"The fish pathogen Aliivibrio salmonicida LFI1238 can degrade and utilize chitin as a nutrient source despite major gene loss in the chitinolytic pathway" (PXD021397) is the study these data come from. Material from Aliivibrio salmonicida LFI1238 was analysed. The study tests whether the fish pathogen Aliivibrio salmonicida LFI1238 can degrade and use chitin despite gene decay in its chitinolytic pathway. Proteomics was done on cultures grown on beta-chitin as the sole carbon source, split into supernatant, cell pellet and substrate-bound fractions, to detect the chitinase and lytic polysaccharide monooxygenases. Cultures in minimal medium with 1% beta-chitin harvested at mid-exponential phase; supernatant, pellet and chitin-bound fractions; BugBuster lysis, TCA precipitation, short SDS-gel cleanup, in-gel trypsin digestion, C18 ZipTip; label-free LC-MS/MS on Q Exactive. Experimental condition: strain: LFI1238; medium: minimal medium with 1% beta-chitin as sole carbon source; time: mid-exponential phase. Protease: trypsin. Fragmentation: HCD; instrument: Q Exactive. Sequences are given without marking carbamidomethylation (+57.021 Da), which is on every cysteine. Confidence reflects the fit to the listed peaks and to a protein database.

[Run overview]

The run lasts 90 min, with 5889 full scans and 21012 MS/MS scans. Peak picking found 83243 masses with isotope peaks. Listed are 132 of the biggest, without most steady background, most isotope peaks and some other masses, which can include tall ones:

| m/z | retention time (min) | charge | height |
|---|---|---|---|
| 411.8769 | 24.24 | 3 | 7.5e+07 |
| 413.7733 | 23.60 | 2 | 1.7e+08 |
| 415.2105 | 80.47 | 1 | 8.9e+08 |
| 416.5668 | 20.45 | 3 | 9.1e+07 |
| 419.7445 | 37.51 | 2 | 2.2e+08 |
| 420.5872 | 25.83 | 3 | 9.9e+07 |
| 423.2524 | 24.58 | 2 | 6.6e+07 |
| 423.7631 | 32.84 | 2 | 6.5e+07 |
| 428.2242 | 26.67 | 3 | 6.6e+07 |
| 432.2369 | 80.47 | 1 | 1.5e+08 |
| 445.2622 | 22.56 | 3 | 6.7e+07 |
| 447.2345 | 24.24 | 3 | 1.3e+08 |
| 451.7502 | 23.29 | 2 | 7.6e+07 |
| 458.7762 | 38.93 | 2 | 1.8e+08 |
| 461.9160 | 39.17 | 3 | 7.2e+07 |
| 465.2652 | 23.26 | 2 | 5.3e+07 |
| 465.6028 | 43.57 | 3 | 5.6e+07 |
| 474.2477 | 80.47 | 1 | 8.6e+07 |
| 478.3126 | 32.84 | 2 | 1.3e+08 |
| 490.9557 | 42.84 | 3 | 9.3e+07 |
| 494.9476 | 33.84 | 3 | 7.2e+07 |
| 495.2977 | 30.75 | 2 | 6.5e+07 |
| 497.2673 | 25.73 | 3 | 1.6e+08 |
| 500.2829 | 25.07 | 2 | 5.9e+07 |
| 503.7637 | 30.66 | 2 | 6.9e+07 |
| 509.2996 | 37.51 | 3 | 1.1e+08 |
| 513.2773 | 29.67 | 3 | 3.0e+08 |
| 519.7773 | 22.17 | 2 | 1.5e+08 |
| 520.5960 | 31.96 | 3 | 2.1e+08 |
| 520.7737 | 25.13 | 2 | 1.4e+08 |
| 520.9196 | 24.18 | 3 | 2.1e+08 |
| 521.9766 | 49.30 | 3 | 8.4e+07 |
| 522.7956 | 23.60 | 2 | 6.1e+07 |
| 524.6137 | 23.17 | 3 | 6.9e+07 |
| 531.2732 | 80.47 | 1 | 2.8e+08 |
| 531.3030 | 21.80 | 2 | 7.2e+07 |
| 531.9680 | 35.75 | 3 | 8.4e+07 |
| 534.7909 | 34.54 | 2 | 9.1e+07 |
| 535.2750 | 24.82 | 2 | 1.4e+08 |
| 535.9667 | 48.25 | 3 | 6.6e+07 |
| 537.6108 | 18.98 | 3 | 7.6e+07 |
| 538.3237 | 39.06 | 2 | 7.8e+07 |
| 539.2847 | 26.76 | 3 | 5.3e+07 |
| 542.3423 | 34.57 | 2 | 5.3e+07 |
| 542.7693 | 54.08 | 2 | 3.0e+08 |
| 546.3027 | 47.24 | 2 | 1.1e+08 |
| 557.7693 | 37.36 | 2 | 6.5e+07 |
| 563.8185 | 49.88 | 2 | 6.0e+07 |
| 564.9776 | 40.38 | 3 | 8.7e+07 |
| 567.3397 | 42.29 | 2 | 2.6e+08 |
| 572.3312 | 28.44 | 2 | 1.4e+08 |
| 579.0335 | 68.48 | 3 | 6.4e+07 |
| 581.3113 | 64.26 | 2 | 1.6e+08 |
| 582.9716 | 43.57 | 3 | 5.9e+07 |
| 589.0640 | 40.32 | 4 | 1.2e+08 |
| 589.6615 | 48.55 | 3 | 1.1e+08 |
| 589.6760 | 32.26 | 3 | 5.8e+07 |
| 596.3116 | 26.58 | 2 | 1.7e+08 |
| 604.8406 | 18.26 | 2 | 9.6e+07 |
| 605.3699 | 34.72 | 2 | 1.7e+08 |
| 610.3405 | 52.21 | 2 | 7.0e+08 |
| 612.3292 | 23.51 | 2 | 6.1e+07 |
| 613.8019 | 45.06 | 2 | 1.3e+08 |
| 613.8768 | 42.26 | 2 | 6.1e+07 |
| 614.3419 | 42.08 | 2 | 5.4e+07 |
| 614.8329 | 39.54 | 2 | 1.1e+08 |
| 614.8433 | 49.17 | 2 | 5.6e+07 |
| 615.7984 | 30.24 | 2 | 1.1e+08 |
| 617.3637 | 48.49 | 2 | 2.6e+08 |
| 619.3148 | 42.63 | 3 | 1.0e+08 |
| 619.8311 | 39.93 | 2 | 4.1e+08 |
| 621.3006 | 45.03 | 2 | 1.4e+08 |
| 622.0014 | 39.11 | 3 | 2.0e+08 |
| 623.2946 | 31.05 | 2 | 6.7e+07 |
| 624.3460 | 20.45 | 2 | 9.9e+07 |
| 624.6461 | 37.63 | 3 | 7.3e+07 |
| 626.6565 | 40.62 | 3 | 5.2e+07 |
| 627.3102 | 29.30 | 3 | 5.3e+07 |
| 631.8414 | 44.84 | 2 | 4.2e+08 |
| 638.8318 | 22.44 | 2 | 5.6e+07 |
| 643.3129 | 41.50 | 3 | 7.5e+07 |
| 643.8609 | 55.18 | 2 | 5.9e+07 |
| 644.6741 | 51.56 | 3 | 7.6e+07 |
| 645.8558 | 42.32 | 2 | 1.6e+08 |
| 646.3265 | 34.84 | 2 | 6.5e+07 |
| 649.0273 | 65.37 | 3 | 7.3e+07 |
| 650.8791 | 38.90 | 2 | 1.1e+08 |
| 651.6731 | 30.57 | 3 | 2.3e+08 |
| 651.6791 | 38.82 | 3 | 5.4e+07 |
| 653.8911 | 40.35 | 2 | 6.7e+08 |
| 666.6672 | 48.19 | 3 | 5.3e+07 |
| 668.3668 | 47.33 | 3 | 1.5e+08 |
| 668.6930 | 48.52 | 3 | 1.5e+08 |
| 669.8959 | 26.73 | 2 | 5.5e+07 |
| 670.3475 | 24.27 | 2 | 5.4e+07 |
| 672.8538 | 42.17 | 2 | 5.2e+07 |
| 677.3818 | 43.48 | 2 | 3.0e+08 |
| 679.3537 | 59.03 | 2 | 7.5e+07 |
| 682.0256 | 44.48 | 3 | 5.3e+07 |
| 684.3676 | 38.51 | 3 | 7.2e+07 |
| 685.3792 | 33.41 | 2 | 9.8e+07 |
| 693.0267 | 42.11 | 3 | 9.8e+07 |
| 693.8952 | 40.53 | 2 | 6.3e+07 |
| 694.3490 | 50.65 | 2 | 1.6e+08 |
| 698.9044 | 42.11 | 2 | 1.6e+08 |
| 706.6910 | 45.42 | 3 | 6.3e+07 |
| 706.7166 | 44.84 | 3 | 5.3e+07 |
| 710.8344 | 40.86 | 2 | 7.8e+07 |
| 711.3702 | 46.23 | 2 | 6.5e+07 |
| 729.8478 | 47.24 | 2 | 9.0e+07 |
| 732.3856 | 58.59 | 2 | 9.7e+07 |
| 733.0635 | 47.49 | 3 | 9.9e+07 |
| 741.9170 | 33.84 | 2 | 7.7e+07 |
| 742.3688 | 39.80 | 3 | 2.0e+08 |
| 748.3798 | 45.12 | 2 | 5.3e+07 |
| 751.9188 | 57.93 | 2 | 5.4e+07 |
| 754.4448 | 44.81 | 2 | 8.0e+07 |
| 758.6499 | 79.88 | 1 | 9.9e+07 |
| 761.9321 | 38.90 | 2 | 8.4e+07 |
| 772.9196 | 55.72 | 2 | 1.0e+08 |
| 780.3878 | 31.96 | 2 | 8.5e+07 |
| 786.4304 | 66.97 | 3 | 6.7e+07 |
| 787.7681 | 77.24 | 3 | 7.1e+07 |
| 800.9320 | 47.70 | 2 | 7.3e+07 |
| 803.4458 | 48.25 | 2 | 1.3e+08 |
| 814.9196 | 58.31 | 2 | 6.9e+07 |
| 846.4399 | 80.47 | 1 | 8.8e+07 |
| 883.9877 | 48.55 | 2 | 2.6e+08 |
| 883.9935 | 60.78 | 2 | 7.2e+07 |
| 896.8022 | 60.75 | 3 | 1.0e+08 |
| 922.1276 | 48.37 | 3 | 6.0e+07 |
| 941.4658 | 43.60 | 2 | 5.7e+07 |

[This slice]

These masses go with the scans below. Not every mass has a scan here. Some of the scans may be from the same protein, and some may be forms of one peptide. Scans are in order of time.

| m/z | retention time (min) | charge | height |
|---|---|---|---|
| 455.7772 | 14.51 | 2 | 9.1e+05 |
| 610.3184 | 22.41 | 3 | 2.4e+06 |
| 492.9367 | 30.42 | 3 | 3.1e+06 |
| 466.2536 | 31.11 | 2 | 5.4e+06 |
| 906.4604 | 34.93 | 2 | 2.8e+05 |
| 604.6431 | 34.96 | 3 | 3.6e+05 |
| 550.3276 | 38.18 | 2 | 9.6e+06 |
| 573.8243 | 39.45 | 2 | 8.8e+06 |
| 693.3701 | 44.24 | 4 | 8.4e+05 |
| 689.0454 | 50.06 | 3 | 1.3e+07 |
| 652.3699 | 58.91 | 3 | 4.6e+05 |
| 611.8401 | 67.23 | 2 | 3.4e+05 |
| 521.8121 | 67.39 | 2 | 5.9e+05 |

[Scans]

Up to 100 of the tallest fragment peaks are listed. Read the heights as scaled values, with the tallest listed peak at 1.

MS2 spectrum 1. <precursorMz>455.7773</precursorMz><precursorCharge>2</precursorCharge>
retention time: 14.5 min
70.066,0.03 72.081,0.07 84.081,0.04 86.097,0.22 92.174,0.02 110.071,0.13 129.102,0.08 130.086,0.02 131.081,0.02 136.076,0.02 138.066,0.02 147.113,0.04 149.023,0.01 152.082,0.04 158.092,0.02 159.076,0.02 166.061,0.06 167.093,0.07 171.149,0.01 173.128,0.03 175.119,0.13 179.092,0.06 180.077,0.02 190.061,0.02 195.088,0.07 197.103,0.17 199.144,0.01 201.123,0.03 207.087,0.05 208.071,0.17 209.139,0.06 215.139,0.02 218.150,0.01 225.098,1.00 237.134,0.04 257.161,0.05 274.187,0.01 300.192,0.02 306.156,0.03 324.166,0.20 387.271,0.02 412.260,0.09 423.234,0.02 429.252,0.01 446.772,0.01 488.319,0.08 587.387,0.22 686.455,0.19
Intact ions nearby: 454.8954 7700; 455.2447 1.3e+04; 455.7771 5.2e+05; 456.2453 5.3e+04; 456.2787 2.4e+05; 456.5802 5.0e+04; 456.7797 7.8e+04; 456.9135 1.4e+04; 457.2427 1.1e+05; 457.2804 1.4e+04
Assigned peaks:
175.119 → y1 +R
274.187 → y2 +V
387.271 → y3 +I
488.319 → y4 +T
587.387 → y5 +V
686.455 → y6 +V
412.260 → y7²⁺ +H
225.098 → b2 +SH
324.166 → b3 +V
423.234 → b4 +V
158.092 → y1-NH3
257.161 → y2-NH3
207.087 → b2-H2O
306.156 → b3-H2O
197.103 → a2
446.772 → parent-H2O²⁺
171.149 → internal-VV-CO
173.128 → internal-VT-CO
199.144 → internal-VV
201.123 → internal-VT
209.139 → internal-HV-CO
215.139 → internal-TI
237.134 → internal-HV
300.192 → internal-VVT
72.081 → immonium V
86.097 → immonium L/I
110.071 → immonium H
Possible sequences: {"SHVVTIVR": "almost certain, 99%"}

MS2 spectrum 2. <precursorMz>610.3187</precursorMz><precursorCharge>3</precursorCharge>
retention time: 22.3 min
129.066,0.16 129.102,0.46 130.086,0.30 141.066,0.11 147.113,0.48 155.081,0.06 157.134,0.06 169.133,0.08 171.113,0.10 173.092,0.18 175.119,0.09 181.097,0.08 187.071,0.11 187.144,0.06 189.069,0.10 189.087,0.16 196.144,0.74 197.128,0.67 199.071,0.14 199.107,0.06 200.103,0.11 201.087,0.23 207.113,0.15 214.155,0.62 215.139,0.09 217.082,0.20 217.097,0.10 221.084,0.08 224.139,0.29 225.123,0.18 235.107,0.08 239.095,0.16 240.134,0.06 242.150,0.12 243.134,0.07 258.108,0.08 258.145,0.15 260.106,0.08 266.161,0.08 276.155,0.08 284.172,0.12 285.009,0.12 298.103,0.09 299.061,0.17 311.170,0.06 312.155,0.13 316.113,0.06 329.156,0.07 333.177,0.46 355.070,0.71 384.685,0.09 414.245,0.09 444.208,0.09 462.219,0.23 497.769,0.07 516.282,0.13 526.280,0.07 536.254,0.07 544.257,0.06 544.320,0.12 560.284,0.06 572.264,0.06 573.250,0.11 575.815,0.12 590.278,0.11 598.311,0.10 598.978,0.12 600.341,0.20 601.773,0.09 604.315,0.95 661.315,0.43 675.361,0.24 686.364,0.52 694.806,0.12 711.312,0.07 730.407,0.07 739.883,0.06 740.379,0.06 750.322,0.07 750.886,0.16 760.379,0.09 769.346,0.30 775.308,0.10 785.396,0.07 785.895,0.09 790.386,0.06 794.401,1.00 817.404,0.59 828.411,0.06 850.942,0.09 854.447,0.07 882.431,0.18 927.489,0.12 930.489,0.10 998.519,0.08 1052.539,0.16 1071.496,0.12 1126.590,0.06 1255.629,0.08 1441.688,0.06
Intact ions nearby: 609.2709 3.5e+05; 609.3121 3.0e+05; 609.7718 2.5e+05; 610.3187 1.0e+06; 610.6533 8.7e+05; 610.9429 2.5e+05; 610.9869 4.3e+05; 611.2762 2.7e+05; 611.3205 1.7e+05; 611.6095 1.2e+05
Assigned peaks:
147.113 → y1 +K
276.155 → y2 +E
333.177 → y3 +G
462.219 → y4 +E
590.278 → y5 +Q
661.315 → y6 +A
760.379 → y7 +V
817.404 → y8 +G
930.489 → y9 +I
600.341 → y11²⁺ +RI
686.364 → y13²⁺ +GD
750.886 → y14²⁺ +E
794.401 → y15²⁺ +S
850.942 → y16²⁺ +L
242.150 → b2 +QL
129.102 → y1-H2O
130.086 → y1-NH3
258.145 → y2-H2O
444.208 → y4-H2O
572.264 → y5-H2O
573.250 → y5-NH3
785.396 → y15-H2O²⁺
785.895 → y15-NH3²⁺
224.139 → b2-H2O
225.123 → b2-NH3
311.170 → b3-H2O
312.155 → b3-NH3
769.346 → b7-NH3
384.685 → b7-H2O²⁺
882.431 → b8-NH3
497.769 → b9-H2O²⁺
1052.539 → b10-NH3
526.280 → b10-H2O²⁺
575.815 → b11-H2O²⁺
675.361 → b13-H2O²⁺
739.883 → b14-H2O²⁺
740.379 → b14-NH3²⁺
214.155 → a2
604.315 → parent-H2O³⁺
171.113 → internal-IG
187.071 → internal-EG
189.087 → internal-SE-CO
199.071 → internal-SE-H2O
200.103 → internal-AQ
217.082 → internal-SE
258.108 → internal-QE
298.103 → internal-EGE-H2O
316.113 → internal-EGE
329.156 → internal-GDR
Possible sequences: {"QLSEGDRIIGVAQEGEK": "almost certain, 99%"}

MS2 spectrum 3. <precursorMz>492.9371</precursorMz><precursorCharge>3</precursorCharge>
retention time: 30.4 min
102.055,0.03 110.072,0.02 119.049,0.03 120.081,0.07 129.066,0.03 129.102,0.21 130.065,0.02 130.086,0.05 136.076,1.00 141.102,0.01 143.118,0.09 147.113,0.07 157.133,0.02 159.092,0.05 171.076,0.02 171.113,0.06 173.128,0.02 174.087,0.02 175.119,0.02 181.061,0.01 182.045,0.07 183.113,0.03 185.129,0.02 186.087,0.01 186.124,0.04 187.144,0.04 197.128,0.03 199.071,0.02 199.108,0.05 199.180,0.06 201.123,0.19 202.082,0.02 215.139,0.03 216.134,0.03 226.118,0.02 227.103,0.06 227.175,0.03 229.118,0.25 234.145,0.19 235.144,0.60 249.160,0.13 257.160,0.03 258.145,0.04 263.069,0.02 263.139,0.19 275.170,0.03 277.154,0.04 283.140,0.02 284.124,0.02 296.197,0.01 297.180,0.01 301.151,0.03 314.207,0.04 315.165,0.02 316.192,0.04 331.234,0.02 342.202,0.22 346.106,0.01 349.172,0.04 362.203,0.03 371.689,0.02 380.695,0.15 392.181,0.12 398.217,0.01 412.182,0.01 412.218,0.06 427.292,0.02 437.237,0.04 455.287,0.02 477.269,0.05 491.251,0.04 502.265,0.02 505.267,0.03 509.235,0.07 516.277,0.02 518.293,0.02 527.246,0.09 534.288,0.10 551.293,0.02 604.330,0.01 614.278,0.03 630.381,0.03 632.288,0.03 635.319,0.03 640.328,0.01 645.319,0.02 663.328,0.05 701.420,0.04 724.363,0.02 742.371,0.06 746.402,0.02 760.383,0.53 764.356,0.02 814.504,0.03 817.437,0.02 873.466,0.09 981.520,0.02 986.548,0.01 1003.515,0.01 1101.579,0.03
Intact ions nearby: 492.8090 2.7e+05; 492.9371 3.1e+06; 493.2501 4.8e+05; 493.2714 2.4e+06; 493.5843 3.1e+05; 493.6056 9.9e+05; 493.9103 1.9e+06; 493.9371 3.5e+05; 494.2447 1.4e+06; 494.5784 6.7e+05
Assigned peaks:
147.113 → y1 +K
234.145 → y2 +S
349.172 → y3 +D
477.269 → y4 +K
534.288 → y5 +G
663.328 → y6 +E
760.383 → y7 +P
380.695 → y7²⁺
873.466 → y8 +L
437.237 → y8²⁺
986.548 → y9 +I
1101.579 → y10 +D
551.293 → y10²⁺
263.139 → b2 +VY
491.251 → b4 +LD
604.330 → b5 +I
129.102 → y1-H2O
130.086 → y1-NH3
216.134 → y2-H2O
516.277 → y5-H2O
645.319 → y6-H2O
742.371 → y7-H2O
371.689 → y7-H2O²⁺
235.144 → a2
186.124 → internal-GK
199.108 → internal-PE-CO
199.180 → internal-IL-CO
201.123 → internal-LD-CO
227.103 → internal-PE
227.175 → internal-IL
229.118 → internal-LD
249.160 → internal-YL-CO
277.154 → internal-YL
284.124 → internal-PEG
301.151 → internal-GKD
315.165 → internal-EGK
342.202 → internal-LDI
392.181 → internal-YLD
412.218 → internal-PEGK
455.287 → internal-LDIL
505.267 → internal-YLDI
527.246 → internal-PEGKD
614.278 → internal-PEGKDS
102.055 → immonium E
136.076 → immonium Y
Possible sequences: {"VYLDILPEGKDSK": "almost certain, 99%"}
Looks chimeric with: AVIAAVEALK, charge 2, m/z 492.81; its peaks: b2 171.113, y3 331.234, y6 630.381, y7 701.420, y8 814.504

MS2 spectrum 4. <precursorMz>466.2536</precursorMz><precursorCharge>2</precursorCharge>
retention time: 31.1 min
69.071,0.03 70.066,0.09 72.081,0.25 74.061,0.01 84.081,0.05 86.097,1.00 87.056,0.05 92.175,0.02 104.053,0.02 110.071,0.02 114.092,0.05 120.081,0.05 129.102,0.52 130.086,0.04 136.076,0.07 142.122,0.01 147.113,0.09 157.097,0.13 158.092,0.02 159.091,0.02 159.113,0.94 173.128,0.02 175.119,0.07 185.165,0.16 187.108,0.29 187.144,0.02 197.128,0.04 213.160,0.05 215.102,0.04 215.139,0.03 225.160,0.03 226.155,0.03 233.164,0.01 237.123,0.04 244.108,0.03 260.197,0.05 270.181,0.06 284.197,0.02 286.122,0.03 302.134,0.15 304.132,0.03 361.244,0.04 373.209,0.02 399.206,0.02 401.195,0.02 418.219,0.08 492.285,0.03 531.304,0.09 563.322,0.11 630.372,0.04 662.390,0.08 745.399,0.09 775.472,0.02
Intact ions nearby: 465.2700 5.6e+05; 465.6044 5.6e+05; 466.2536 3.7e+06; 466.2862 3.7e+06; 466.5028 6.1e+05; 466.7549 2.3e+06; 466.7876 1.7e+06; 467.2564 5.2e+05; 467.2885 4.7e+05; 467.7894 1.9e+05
Assigned peaks:
175.119 → y1 +R
418.219 → y3 +GW
531.304 → y4 +I
630.372 → y5 +V
745.399 → y6 +D
187.108 → b2 +SV
302.134 → b3 +D
158.092 → y1-NH3
159.113 → a2
185.165 → internal-VI-CO
213.160 → internal-VI
215.102 → internal-VD
244.108 → internal-GW
270.181 → internal-VIG
72.081 → immonium V
86.097 → immonium L/I
159.091 → immonium W
Possible sequences: {"SVDVIGWR": "almost certain, 99%"}

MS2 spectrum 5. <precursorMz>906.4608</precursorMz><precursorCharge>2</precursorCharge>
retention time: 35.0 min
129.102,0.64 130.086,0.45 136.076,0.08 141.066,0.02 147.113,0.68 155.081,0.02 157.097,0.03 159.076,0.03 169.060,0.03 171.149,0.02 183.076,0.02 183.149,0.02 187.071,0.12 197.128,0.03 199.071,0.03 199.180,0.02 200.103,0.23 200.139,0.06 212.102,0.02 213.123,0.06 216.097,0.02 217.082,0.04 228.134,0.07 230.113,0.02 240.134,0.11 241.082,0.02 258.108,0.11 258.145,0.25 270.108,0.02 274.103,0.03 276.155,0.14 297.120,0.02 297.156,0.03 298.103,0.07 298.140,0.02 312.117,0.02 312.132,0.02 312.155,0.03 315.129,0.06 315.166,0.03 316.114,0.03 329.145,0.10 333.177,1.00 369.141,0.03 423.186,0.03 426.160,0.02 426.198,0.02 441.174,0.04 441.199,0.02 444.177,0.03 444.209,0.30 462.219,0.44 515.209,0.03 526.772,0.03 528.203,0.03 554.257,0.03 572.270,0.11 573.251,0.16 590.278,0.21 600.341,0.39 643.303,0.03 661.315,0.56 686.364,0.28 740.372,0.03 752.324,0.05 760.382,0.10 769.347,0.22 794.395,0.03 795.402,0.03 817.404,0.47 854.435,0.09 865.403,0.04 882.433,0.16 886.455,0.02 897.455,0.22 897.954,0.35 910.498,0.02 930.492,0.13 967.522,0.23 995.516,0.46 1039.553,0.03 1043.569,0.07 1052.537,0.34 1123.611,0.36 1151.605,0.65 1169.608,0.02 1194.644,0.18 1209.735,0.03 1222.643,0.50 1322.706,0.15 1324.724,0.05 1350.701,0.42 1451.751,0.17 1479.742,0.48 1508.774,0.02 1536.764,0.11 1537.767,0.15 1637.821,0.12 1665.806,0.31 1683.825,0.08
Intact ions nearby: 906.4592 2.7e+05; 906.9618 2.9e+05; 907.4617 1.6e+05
Relative to scan 2, this peptide measures about 17.03 Da lighter. Recurring here: scan 2's y5, y6, y7, y8, y9, y11²⁺, y13²⁺ and y15²⁺.
Assigned peaks:
147.113 → y1 +K
276.155 → y2 +E
333.177 → y3 +G
462.219 → y4 +E
590.278 → y5 +Q
661.315 → y6 +A
760.382 → y7 +V
817.404 → y8 +G
930.492 → y9 +I
1043.569 → y10 +I
600.341 → y11²⁺ +R
686.364 → y13²⁺ +GD
794.395 → y15²⁺ +SE
312.155 → b3 +[Gln->pyro-Glu]-QLS
441.199 → b4 +E
769.347 → b7 +GDR
882.433 → b8 +I
995.516 → b9 +I
1052.537 → b10 +G
526.772 → b10²⁺
1151.605 → b11 +V
1222.643 → b12 +A
1350.701 → b13 +Q
1479.742 → b14 +E
740.372 → b14²⁺
1536.764 → b15 +G
1665.806 → b16 +E
129.102 → y1-H2O
130.086 → y1-NH3
258.145 → y2-H2O
315.166 → y3-H2O
444.209 → y4-H2O
572.270 → y5-H2O
573.251 → y5-NH3
643.303 → y6-H2O
423.186 → b4-H2O
752.324 → b7-NH3
865.403 → b8-NH3
197.128 → a2
854.435 → a8
967.522 → a9
1123.611 → a11
1194.644 → a12
1322.706 → a13
1451.751 → a14
1508.774 → a15
1637.821 → a16
897.455 → parent-H2O²⁺
897.954 → parent-NH3²⁺
157.097 → internal-GV
159.076 → internal-EG-CO
169.060 → internal-EG-H2O
187.071 → internal-EG
199.071 → internal-SE-H2O
200.103 → internal-AQ
217.082 → internal-SE
228.134 → internal-GVA
230.113 → internal-QE-CO
258.108 → internal-QE
274.103 → internal-SEG
297.120 → internal-QEG-H2O
298.103 → internal-EGE-H2O
315.129 → internal-QEG
316.114 → internal-EGE
329.145 → internal-AQE
1537.767 → b15+i
Possible sequences: {"[Gln->pyro-Glu]-QLSEGDRIIGVAQEGEK": "almost certain, 99%"}

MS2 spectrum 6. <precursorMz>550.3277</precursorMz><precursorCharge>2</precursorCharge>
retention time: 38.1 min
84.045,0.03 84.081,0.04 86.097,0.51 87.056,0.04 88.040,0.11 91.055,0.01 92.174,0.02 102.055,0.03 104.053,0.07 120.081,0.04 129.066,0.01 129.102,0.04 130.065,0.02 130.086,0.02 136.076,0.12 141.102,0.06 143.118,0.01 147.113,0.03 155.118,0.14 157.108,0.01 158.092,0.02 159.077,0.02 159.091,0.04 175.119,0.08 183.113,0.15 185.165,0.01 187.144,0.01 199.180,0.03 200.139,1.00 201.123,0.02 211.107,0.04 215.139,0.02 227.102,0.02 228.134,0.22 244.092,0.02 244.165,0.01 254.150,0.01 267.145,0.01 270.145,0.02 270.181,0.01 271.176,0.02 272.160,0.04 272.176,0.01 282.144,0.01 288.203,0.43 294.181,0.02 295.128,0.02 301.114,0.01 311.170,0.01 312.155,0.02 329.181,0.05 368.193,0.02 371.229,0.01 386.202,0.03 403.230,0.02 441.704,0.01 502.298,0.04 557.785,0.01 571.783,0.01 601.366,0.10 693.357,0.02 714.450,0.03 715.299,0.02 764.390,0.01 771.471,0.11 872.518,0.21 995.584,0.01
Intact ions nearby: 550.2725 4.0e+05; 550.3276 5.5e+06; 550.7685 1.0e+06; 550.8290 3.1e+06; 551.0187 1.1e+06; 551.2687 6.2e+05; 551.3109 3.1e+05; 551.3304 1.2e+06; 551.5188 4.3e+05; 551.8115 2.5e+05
Assigned peaks:
175.119 → y1 +R
288.203 → y2 +L
403.230 → y3 +D
502.298 → y4 +V
601.366 → y5 +V
714.450 → y6 +I
771.471 → y7 +G
872.518 → y8 +T
228.134 → b2 +NI
329.181 → b3 +T
386.202 → b4 +G
157.108 → y1-H2O
158.092 → y1-NH3
271.176 → y2-NH3
211.107 → b2-NH3
311.170 → b3-H2O
312.155 → b3-NH3
368.193 → b4-H2O
87.056 → a1
200.139 → a2
159.077 → internal-TG
187.144 → internal-IT-CO
215.139 → internal-IT
254.150 → internal-ITG-H2O
270.181 → internal-GIV
272.160 → internal-ITG
371.229 → internal-TGIV
86.097 → immonium L/I
88.040 → immonium D
Possible sequences: {"NITGIVVDLR": "almost certain, 99%"}

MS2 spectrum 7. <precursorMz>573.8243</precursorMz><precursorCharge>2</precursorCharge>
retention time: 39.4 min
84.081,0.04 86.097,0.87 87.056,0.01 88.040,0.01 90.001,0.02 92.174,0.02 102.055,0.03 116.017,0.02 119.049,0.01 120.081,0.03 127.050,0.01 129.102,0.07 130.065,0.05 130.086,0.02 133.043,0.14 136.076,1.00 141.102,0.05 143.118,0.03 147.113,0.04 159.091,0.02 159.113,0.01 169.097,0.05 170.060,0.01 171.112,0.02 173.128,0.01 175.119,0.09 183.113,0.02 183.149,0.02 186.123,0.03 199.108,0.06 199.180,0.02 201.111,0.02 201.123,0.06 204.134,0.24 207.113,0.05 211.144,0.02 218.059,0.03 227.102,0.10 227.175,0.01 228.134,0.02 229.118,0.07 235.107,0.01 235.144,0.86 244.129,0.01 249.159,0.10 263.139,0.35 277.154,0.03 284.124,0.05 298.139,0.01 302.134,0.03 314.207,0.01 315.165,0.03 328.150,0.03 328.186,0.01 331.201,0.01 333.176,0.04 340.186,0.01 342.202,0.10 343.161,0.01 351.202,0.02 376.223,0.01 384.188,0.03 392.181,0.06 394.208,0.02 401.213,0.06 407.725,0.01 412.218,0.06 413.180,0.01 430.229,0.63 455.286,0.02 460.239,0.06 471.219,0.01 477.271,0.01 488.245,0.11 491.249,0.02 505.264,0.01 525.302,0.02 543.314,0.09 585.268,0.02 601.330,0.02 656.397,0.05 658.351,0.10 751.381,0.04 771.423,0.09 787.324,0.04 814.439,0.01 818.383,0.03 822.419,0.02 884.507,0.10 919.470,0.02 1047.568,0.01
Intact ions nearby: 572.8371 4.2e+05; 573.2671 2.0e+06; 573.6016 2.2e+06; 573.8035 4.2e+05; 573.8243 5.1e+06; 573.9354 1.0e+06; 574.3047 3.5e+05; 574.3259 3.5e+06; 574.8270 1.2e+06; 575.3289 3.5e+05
Relative to scan 3, this peptide measures about 330.16 Da lighter. Recurring here: scan 3's b2, b4 and y1. Shifted by that mass: that scan's y5 to 204.134 (y2 here), y6 to 333.176 (y3 here), y7 to 430.229 (y4 here), y8 to 543.314 (y5 here), y9 to 656.397 (y6 here).
Assigned peaks:
147.113 → y1 +K
204.134 → y2 +G
333.176 → y3 +E
430.229 → y4 +P
543.314 → y5 +L
656.397 → y6 +I
771.423 → y7 +D
884.507 → y8 +L
1047.568 → y9 +Y
263.139 → b2 +VY
376.223 → b3 +L
491.249 → b4 +D
129.102 → y1-H2O
130.086 → y1-NH3
186.123 → y2-H2O
315.165 → y3-H2O
412.218 → y4-H2O
525.302 → y5-H2O
235.144 → a2
183.149 → internal-LP-CO
199.108 → internal-PE-CO
199.180 → internal-IL-CO
201.123 → internal-LD-CO
211.144 → internal-LP
227.102 → internal-PE
227.175 → internal-IL
229.118 → internal-LD
249.159 → internal-YL-CO
277.154 → internal-YL
284.124 → internal-PEG
340.186 → internal-LPE
342.202 → internal-LDI
392.181 → internal-YLD
455.286 → internal-LDIL
505.264 → internal-YLDI
84.081 → immonium K-NH3
86.097 → immonium L/I
88.040 → immonium D
102.055 → immonium E
136.076 → immonium Y
Possible sequences: {"VYLDILPEGK": "almost certain, 99%"}
Looks chimeric with: GGIPAMSWSLK, charge 2, m/z 573.80; its peaks: b3 228.134, y6 751.381, y7 822.419, y8 919.470

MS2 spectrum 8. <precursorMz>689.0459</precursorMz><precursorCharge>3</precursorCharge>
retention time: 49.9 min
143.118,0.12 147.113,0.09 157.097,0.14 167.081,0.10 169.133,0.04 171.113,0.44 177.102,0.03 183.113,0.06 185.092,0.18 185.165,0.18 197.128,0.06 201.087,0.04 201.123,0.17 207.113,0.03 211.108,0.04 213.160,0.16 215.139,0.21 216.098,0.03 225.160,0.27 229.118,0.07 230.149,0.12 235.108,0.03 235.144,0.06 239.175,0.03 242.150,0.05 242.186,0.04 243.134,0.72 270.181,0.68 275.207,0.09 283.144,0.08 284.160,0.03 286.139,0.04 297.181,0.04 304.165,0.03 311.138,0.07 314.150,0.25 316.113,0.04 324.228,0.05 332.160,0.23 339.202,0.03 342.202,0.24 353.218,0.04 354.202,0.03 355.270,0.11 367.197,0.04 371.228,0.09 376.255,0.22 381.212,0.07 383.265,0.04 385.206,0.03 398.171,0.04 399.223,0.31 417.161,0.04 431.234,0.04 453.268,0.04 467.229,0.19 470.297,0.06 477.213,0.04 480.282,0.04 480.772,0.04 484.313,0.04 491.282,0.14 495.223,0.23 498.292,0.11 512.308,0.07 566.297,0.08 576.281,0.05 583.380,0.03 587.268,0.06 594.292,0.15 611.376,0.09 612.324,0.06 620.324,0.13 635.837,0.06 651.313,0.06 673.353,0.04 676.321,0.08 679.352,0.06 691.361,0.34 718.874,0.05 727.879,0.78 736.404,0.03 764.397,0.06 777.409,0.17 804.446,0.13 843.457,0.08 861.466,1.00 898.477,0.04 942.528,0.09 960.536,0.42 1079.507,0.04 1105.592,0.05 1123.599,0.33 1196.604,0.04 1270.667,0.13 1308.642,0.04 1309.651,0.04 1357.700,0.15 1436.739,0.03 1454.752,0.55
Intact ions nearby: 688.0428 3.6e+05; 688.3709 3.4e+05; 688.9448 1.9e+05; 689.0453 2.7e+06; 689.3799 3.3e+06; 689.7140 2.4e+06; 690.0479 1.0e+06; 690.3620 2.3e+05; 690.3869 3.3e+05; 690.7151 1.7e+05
Assigned peaks:
147.113 → y1 +K
275.207 → y2 +K
376.255 → y3 +T
491.282 → y4 +D
620.324 → y5 +E
691.361 → y6 +A
804.446 → y7 +L
861.466 → y8 +G
431.234 → y8²⁺
960.536 → y9 +V
480.772 → y9²⁺
1123.599 → y10 +Y
1270.667 → y11 +F
635.837 → y11²⁺
1357.700 → y12 +S
679.352 → y12²⁺
1454.752 → y13 +P
727.879 → y13²⁺
777.409 → y14²⁺ +V
898.477 → y16²⁺ +LE
171.113 → b2 +IG
270.181 → b3 +V
383.265 → b4 +L
512.308 → b5 +E
611.376 → b6 +V
942.528 → b9 +PSF
1105.592 → b10 +Y
673.353 → y6-H2O
843.457 → y8-H2O
1436.739 → y13-H2O
718.874 → y13-H2O²⁺
143.118 → a2
242.186 → a3
355.270 → a4
484.313 → a5
583.380 → a6
157.097 → internal-GV
167.081 → internal-PS-H2O
169.133 → internal-VP-CO
185.092 → internal-PS
185.165 → internal-VL-CO
197.128 → internal-VP
201.087 → internal-AE
201.123 → internal-EV-CO
207.113 → internal-SF-CO
211.108 → internal-EV-H2O
213.160 → internal-VL
215.139 → internal-LE-CO
229.118 → internal-EV
230.149 → internal-TK
235.108 → internal-SF
242.150 → internal-GLA
243.134 → internal-LE
283.144 → internal-FY-CO
284.160 → internal-VPS
311.138 → internal-FY
314.150 → internal-PSF-H2O
316.113 → internal-AED
332.160 → internal-PSF
342.202 → internal-VLE
398.171 → internal-SFY
399.223 → internal-GVLE
417.161 → internal-AEDT
467.229 → internal-FYVG
495.223 → internal-PSFY
594.292 → internal-PSFYV
651.313 → internal-PSFYVG
Possible sequences: {"IGVLEVPSFYVGLAEDTKK": "almost certain, 99%"}

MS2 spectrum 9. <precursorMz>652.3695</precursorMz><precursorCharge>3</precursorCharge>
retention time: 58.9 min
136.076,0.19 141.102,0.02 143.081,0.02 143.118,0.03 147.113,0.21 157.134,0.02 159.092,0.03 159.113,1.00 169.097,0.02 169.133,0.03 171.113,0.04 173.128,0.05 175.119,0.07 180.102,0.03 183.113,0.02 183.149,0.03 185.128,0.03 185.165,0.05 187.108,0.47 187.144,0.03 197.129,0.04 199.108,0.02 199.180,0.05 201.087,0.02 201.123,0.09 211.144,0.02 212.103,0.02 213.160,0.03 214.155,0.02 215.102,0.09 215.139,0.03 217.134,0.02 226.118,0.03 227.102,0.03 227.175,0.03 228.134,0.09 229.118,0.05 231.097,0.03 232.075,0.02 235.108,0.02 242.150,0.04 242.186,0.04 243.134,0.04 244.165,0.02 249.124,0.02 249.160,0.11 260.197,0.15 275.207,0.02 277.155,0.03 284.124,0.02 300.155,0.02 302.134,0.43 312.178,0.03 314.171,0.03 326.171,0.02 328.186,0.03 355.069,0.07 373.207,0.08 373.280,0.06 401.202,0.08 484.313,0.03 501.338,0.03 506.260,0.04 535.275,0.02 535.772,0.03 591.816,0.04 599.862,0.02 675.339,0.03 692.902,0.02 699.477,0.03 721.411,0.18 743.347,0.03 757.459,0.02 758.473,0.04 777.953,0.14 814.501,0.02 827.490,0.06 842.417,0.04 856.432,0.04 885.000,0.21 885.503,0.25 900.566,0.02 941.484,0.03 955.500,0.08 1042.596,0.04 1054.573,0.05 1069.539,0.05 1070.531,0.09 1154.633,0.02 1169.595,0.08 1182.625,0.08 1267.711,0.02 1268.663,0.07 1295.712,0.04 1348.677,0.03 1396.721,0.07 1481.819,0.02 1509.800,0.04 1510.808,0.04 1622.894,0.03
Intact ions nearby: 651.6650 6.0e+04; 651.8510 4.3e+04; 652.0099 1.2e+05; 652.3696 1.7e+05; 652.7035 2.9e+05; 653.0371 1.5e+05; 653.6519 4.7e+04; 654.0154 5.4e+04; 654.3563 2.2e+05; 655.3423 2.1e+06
Assigned peaks:
147.113 → y1 +K
260.197 → y2 +I
373.280 → y3 +L
187.144 → y3²⁺
501.338 → y4 +Q
699.477 → y6 +VV
814.501 → y7 +D
599.862 → y10²⁺ +RLD
692.902 → y11²⁺ +W
721.411 → y12²⁺ +G
777.953 → y13²⁺ +I
827.490 → y14²⁺ +V
885.000 → y15²⁺ +D
187.108 → b2 +SV
302.134 → b3 +D
401.202 → b4 +V
242.186 → y2-H2O
484.313 → y4-NH3
169.097 → b2-H2O
284.124 → b3-H2O
159.113 → a2
373.207 → a4
143.118 → internal-IG-CO
171.113 → internal-IG
185.165 → internal-VI-CO
199.180 → internal-LI-CO
201.123 → internal-LD-CO
213.160 → internal-VI
214.155 → internal-QL-CO
215.102 → internal-VD
227.175 → internal-LI
228.134 → internal-VQ
229.118 → internal-LD
242.150 → internal-QL
314.171 → internal-VDV
328.186 → internal-DVI
159.092 → immonium W
885.503 → y15²⁺+i
Possible sequences: {"SVDVIGWRLDDVVQLIK": "almost certain, 99%"}

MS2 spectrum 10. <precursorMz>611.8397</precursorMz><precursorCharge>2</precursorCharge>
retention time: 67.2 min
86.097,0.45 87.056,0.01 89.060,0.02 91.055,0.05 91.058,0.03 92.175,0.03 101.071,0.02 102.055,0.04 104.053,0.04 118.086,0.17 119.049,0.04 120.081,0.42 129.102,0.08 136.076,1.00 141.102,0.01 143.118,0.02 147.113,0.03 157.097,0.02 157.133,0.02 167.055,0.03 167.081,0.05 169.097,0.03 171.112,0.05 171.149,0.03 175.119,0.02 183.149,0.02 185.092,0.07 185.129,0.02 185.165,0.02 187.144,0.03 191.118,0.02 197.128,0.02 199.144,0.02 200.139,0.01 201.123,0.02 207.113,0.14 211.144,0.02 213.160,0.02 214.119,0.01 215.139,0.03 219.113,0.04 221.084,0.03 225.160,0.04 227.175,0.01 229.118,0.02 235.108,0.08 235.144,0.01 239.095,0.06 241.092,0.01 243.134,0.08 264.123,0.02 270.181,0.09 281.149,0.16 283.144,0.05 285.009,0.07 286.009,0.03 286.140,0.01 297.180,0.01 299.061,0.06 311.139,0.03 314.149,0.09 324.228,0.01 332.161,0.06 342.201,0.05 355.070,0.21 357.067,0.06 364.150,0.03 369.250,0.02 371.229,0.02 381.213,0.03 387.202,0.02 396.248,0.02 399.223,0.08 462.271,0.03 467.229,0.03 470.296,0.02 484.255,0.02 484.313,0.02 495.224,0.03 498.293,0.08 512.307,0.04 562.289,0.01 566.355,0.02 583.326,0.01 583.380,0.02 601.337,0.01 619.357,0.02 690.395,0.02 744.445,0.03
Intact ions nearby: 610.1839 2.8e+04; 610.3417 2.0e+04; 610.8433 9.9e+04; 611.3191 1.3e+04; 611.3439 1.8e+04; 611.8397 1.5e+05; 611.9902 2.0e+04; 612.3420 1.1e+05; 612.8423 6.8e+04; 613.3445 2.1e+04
Assigned peaks:
118.086 → y1 +V
281.149 → y2 +Y
171.112 → b2 +IG
270.181 → b3 +V
512.307 → b5 +LE
143.118 → a2
484.313 → a5
129.102 → internal-GV-CO
157.097 → internal-GV
167.081 → internal-PS-H2O
185.092 → internal-PS
185.165 → internal-VL-CO
197.128 → internal-VP
201.123 → internal-EV-CO
207.113 → internal-SF-CO
213.160 → internal-VL
215.139 → internal-LE-CO
229.118 → internal-EV
235.108 → internal-SF
243.134 → internal-LE
283.144 → internal-FY-CO
311.139 → internal-FY
314.149 → internal-PSF-H2O
332.161 → internal-PSF
342.201 → internal-VLE
399.223 → internal-GVLE
495.224 → internal-PSFY
86.097 → immonium L/I
102.055 → immonium E
120.081 → immonium F
136.076 → immonium Y
Possible sequences: {"IGVLEVPSFYV": "less likely, 35%"}

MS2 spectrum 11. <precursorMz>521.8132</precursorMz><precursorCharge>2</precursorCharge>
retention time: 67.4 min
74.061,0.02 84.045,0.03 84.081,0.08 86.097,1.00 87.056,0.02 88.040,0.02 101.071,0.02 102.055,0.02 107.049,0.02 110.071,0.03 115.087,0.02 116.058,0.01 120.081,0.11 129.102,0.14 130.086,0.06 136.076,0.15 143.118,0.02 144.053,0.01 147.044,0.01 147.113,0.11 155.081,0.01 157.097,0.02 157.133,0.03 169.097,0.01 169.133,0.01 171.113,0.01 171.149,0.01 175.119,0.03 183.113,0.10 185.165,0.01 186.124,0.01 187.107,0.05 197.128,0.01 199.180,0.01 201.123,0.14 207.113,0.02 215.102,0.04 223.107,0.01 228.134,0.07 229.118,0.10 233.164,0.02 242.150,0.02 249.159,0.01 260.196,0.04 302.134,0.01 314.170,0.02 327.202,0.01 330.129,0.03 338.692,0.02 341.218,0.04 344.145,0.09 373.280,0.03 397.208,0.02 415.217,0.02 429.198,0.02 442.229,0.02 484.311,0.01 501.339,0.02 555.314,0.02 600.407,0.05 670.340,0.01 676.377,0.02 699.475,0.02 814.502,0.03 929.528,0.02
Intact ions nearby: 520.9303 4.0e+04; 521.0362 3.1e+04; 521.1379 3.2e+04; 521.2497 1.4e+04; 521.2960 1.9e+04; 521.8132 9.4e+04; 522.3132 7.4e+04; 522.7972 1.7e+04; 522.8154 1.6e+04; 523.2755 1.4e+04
Against scan 9, this peptide measures about 912.47 Da lighter. Shared peaks include that scan's y1, y2, y3, y4, y6 and y7.
Assigned peaks:
147.113 → y1 +K
260.196 → y2 +I
373.280 → y3 +L
501.339 → y4 +Q
600.407 → y5 +V
699.475 → y6 +V
814.502 → y7 +D
929.528 → y8 +D
229.118 → b2 +LD
344.145 → b3 +D
670.340 → b6 +VVQ
129.102 → y1-H2O
130.086 → y1-NH3
484.311 → y4-NH3
201.123 → a2
187.107 → internal-DV-CO
215.102 → internal-DV
228.134 → internal-VQ
242.150 → internal-QL
314.170 → internal-DVV
327.202 → internal-VVQ
330.129 → internal-DDV
341.218 → internal-VQL
429.198 → internal-DDVV
442.229 → internal-DVVQ
84.045 → immonium Q-NH3
84.081 → immonium K-NH3
86.097 → immonium L/I
88.040 → immonium D
101.071 → immonium Q
Possible sequences: {"LDDVVQLIK": "almost certain, 99%"}

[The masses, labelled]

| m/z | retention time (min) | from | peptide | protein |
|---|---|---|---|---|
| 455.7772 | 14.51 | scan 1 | SHVVTIVR | prc |
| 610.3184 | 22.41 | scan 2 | QLSEGDRIIGVAQEGEK | prc |
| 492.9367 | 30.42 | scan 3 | VYLDILPEGKDSK | prc |
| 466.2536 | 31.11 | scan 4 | SVDVIGWR | prc |
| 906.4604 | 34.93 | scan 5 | [Gln->pyro-Glu]-QLSEGDRIIGVAQEGEK | prc |
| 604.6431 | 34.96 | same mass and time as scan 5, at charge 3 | [Gln->pyro-Glu]-QLSEGDRIIGVAQEGEK | prc |
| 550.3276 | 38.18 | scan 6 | NITGIVVDLR | prc |
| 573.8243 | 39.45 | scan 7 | VYLDILPEGK | prc |
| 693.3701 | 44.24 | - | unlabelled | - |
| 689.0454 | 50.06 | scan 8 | IGVLEVPSFYVGLAEDTKK | prc |
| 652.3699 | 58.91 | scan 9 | SVDVIGWRLDDVVQLIK | prc |
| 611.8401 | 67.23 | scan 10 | IGVLEVPSFYV (only a guess) | prc, if the peptide is right |
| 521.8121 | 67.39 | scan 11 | LDDVVQLIK | prc |

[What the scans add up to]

- Scans 1, 2, 3, 4, 5, 6, 7, 8, 9 and 11: 9 peptides of Tail-specific protease (prc, B6ELC6). These scans cover residues 280-313, 320-340, 363-381 and 390-399 of its 672 residues. Scan 10 may belong here too.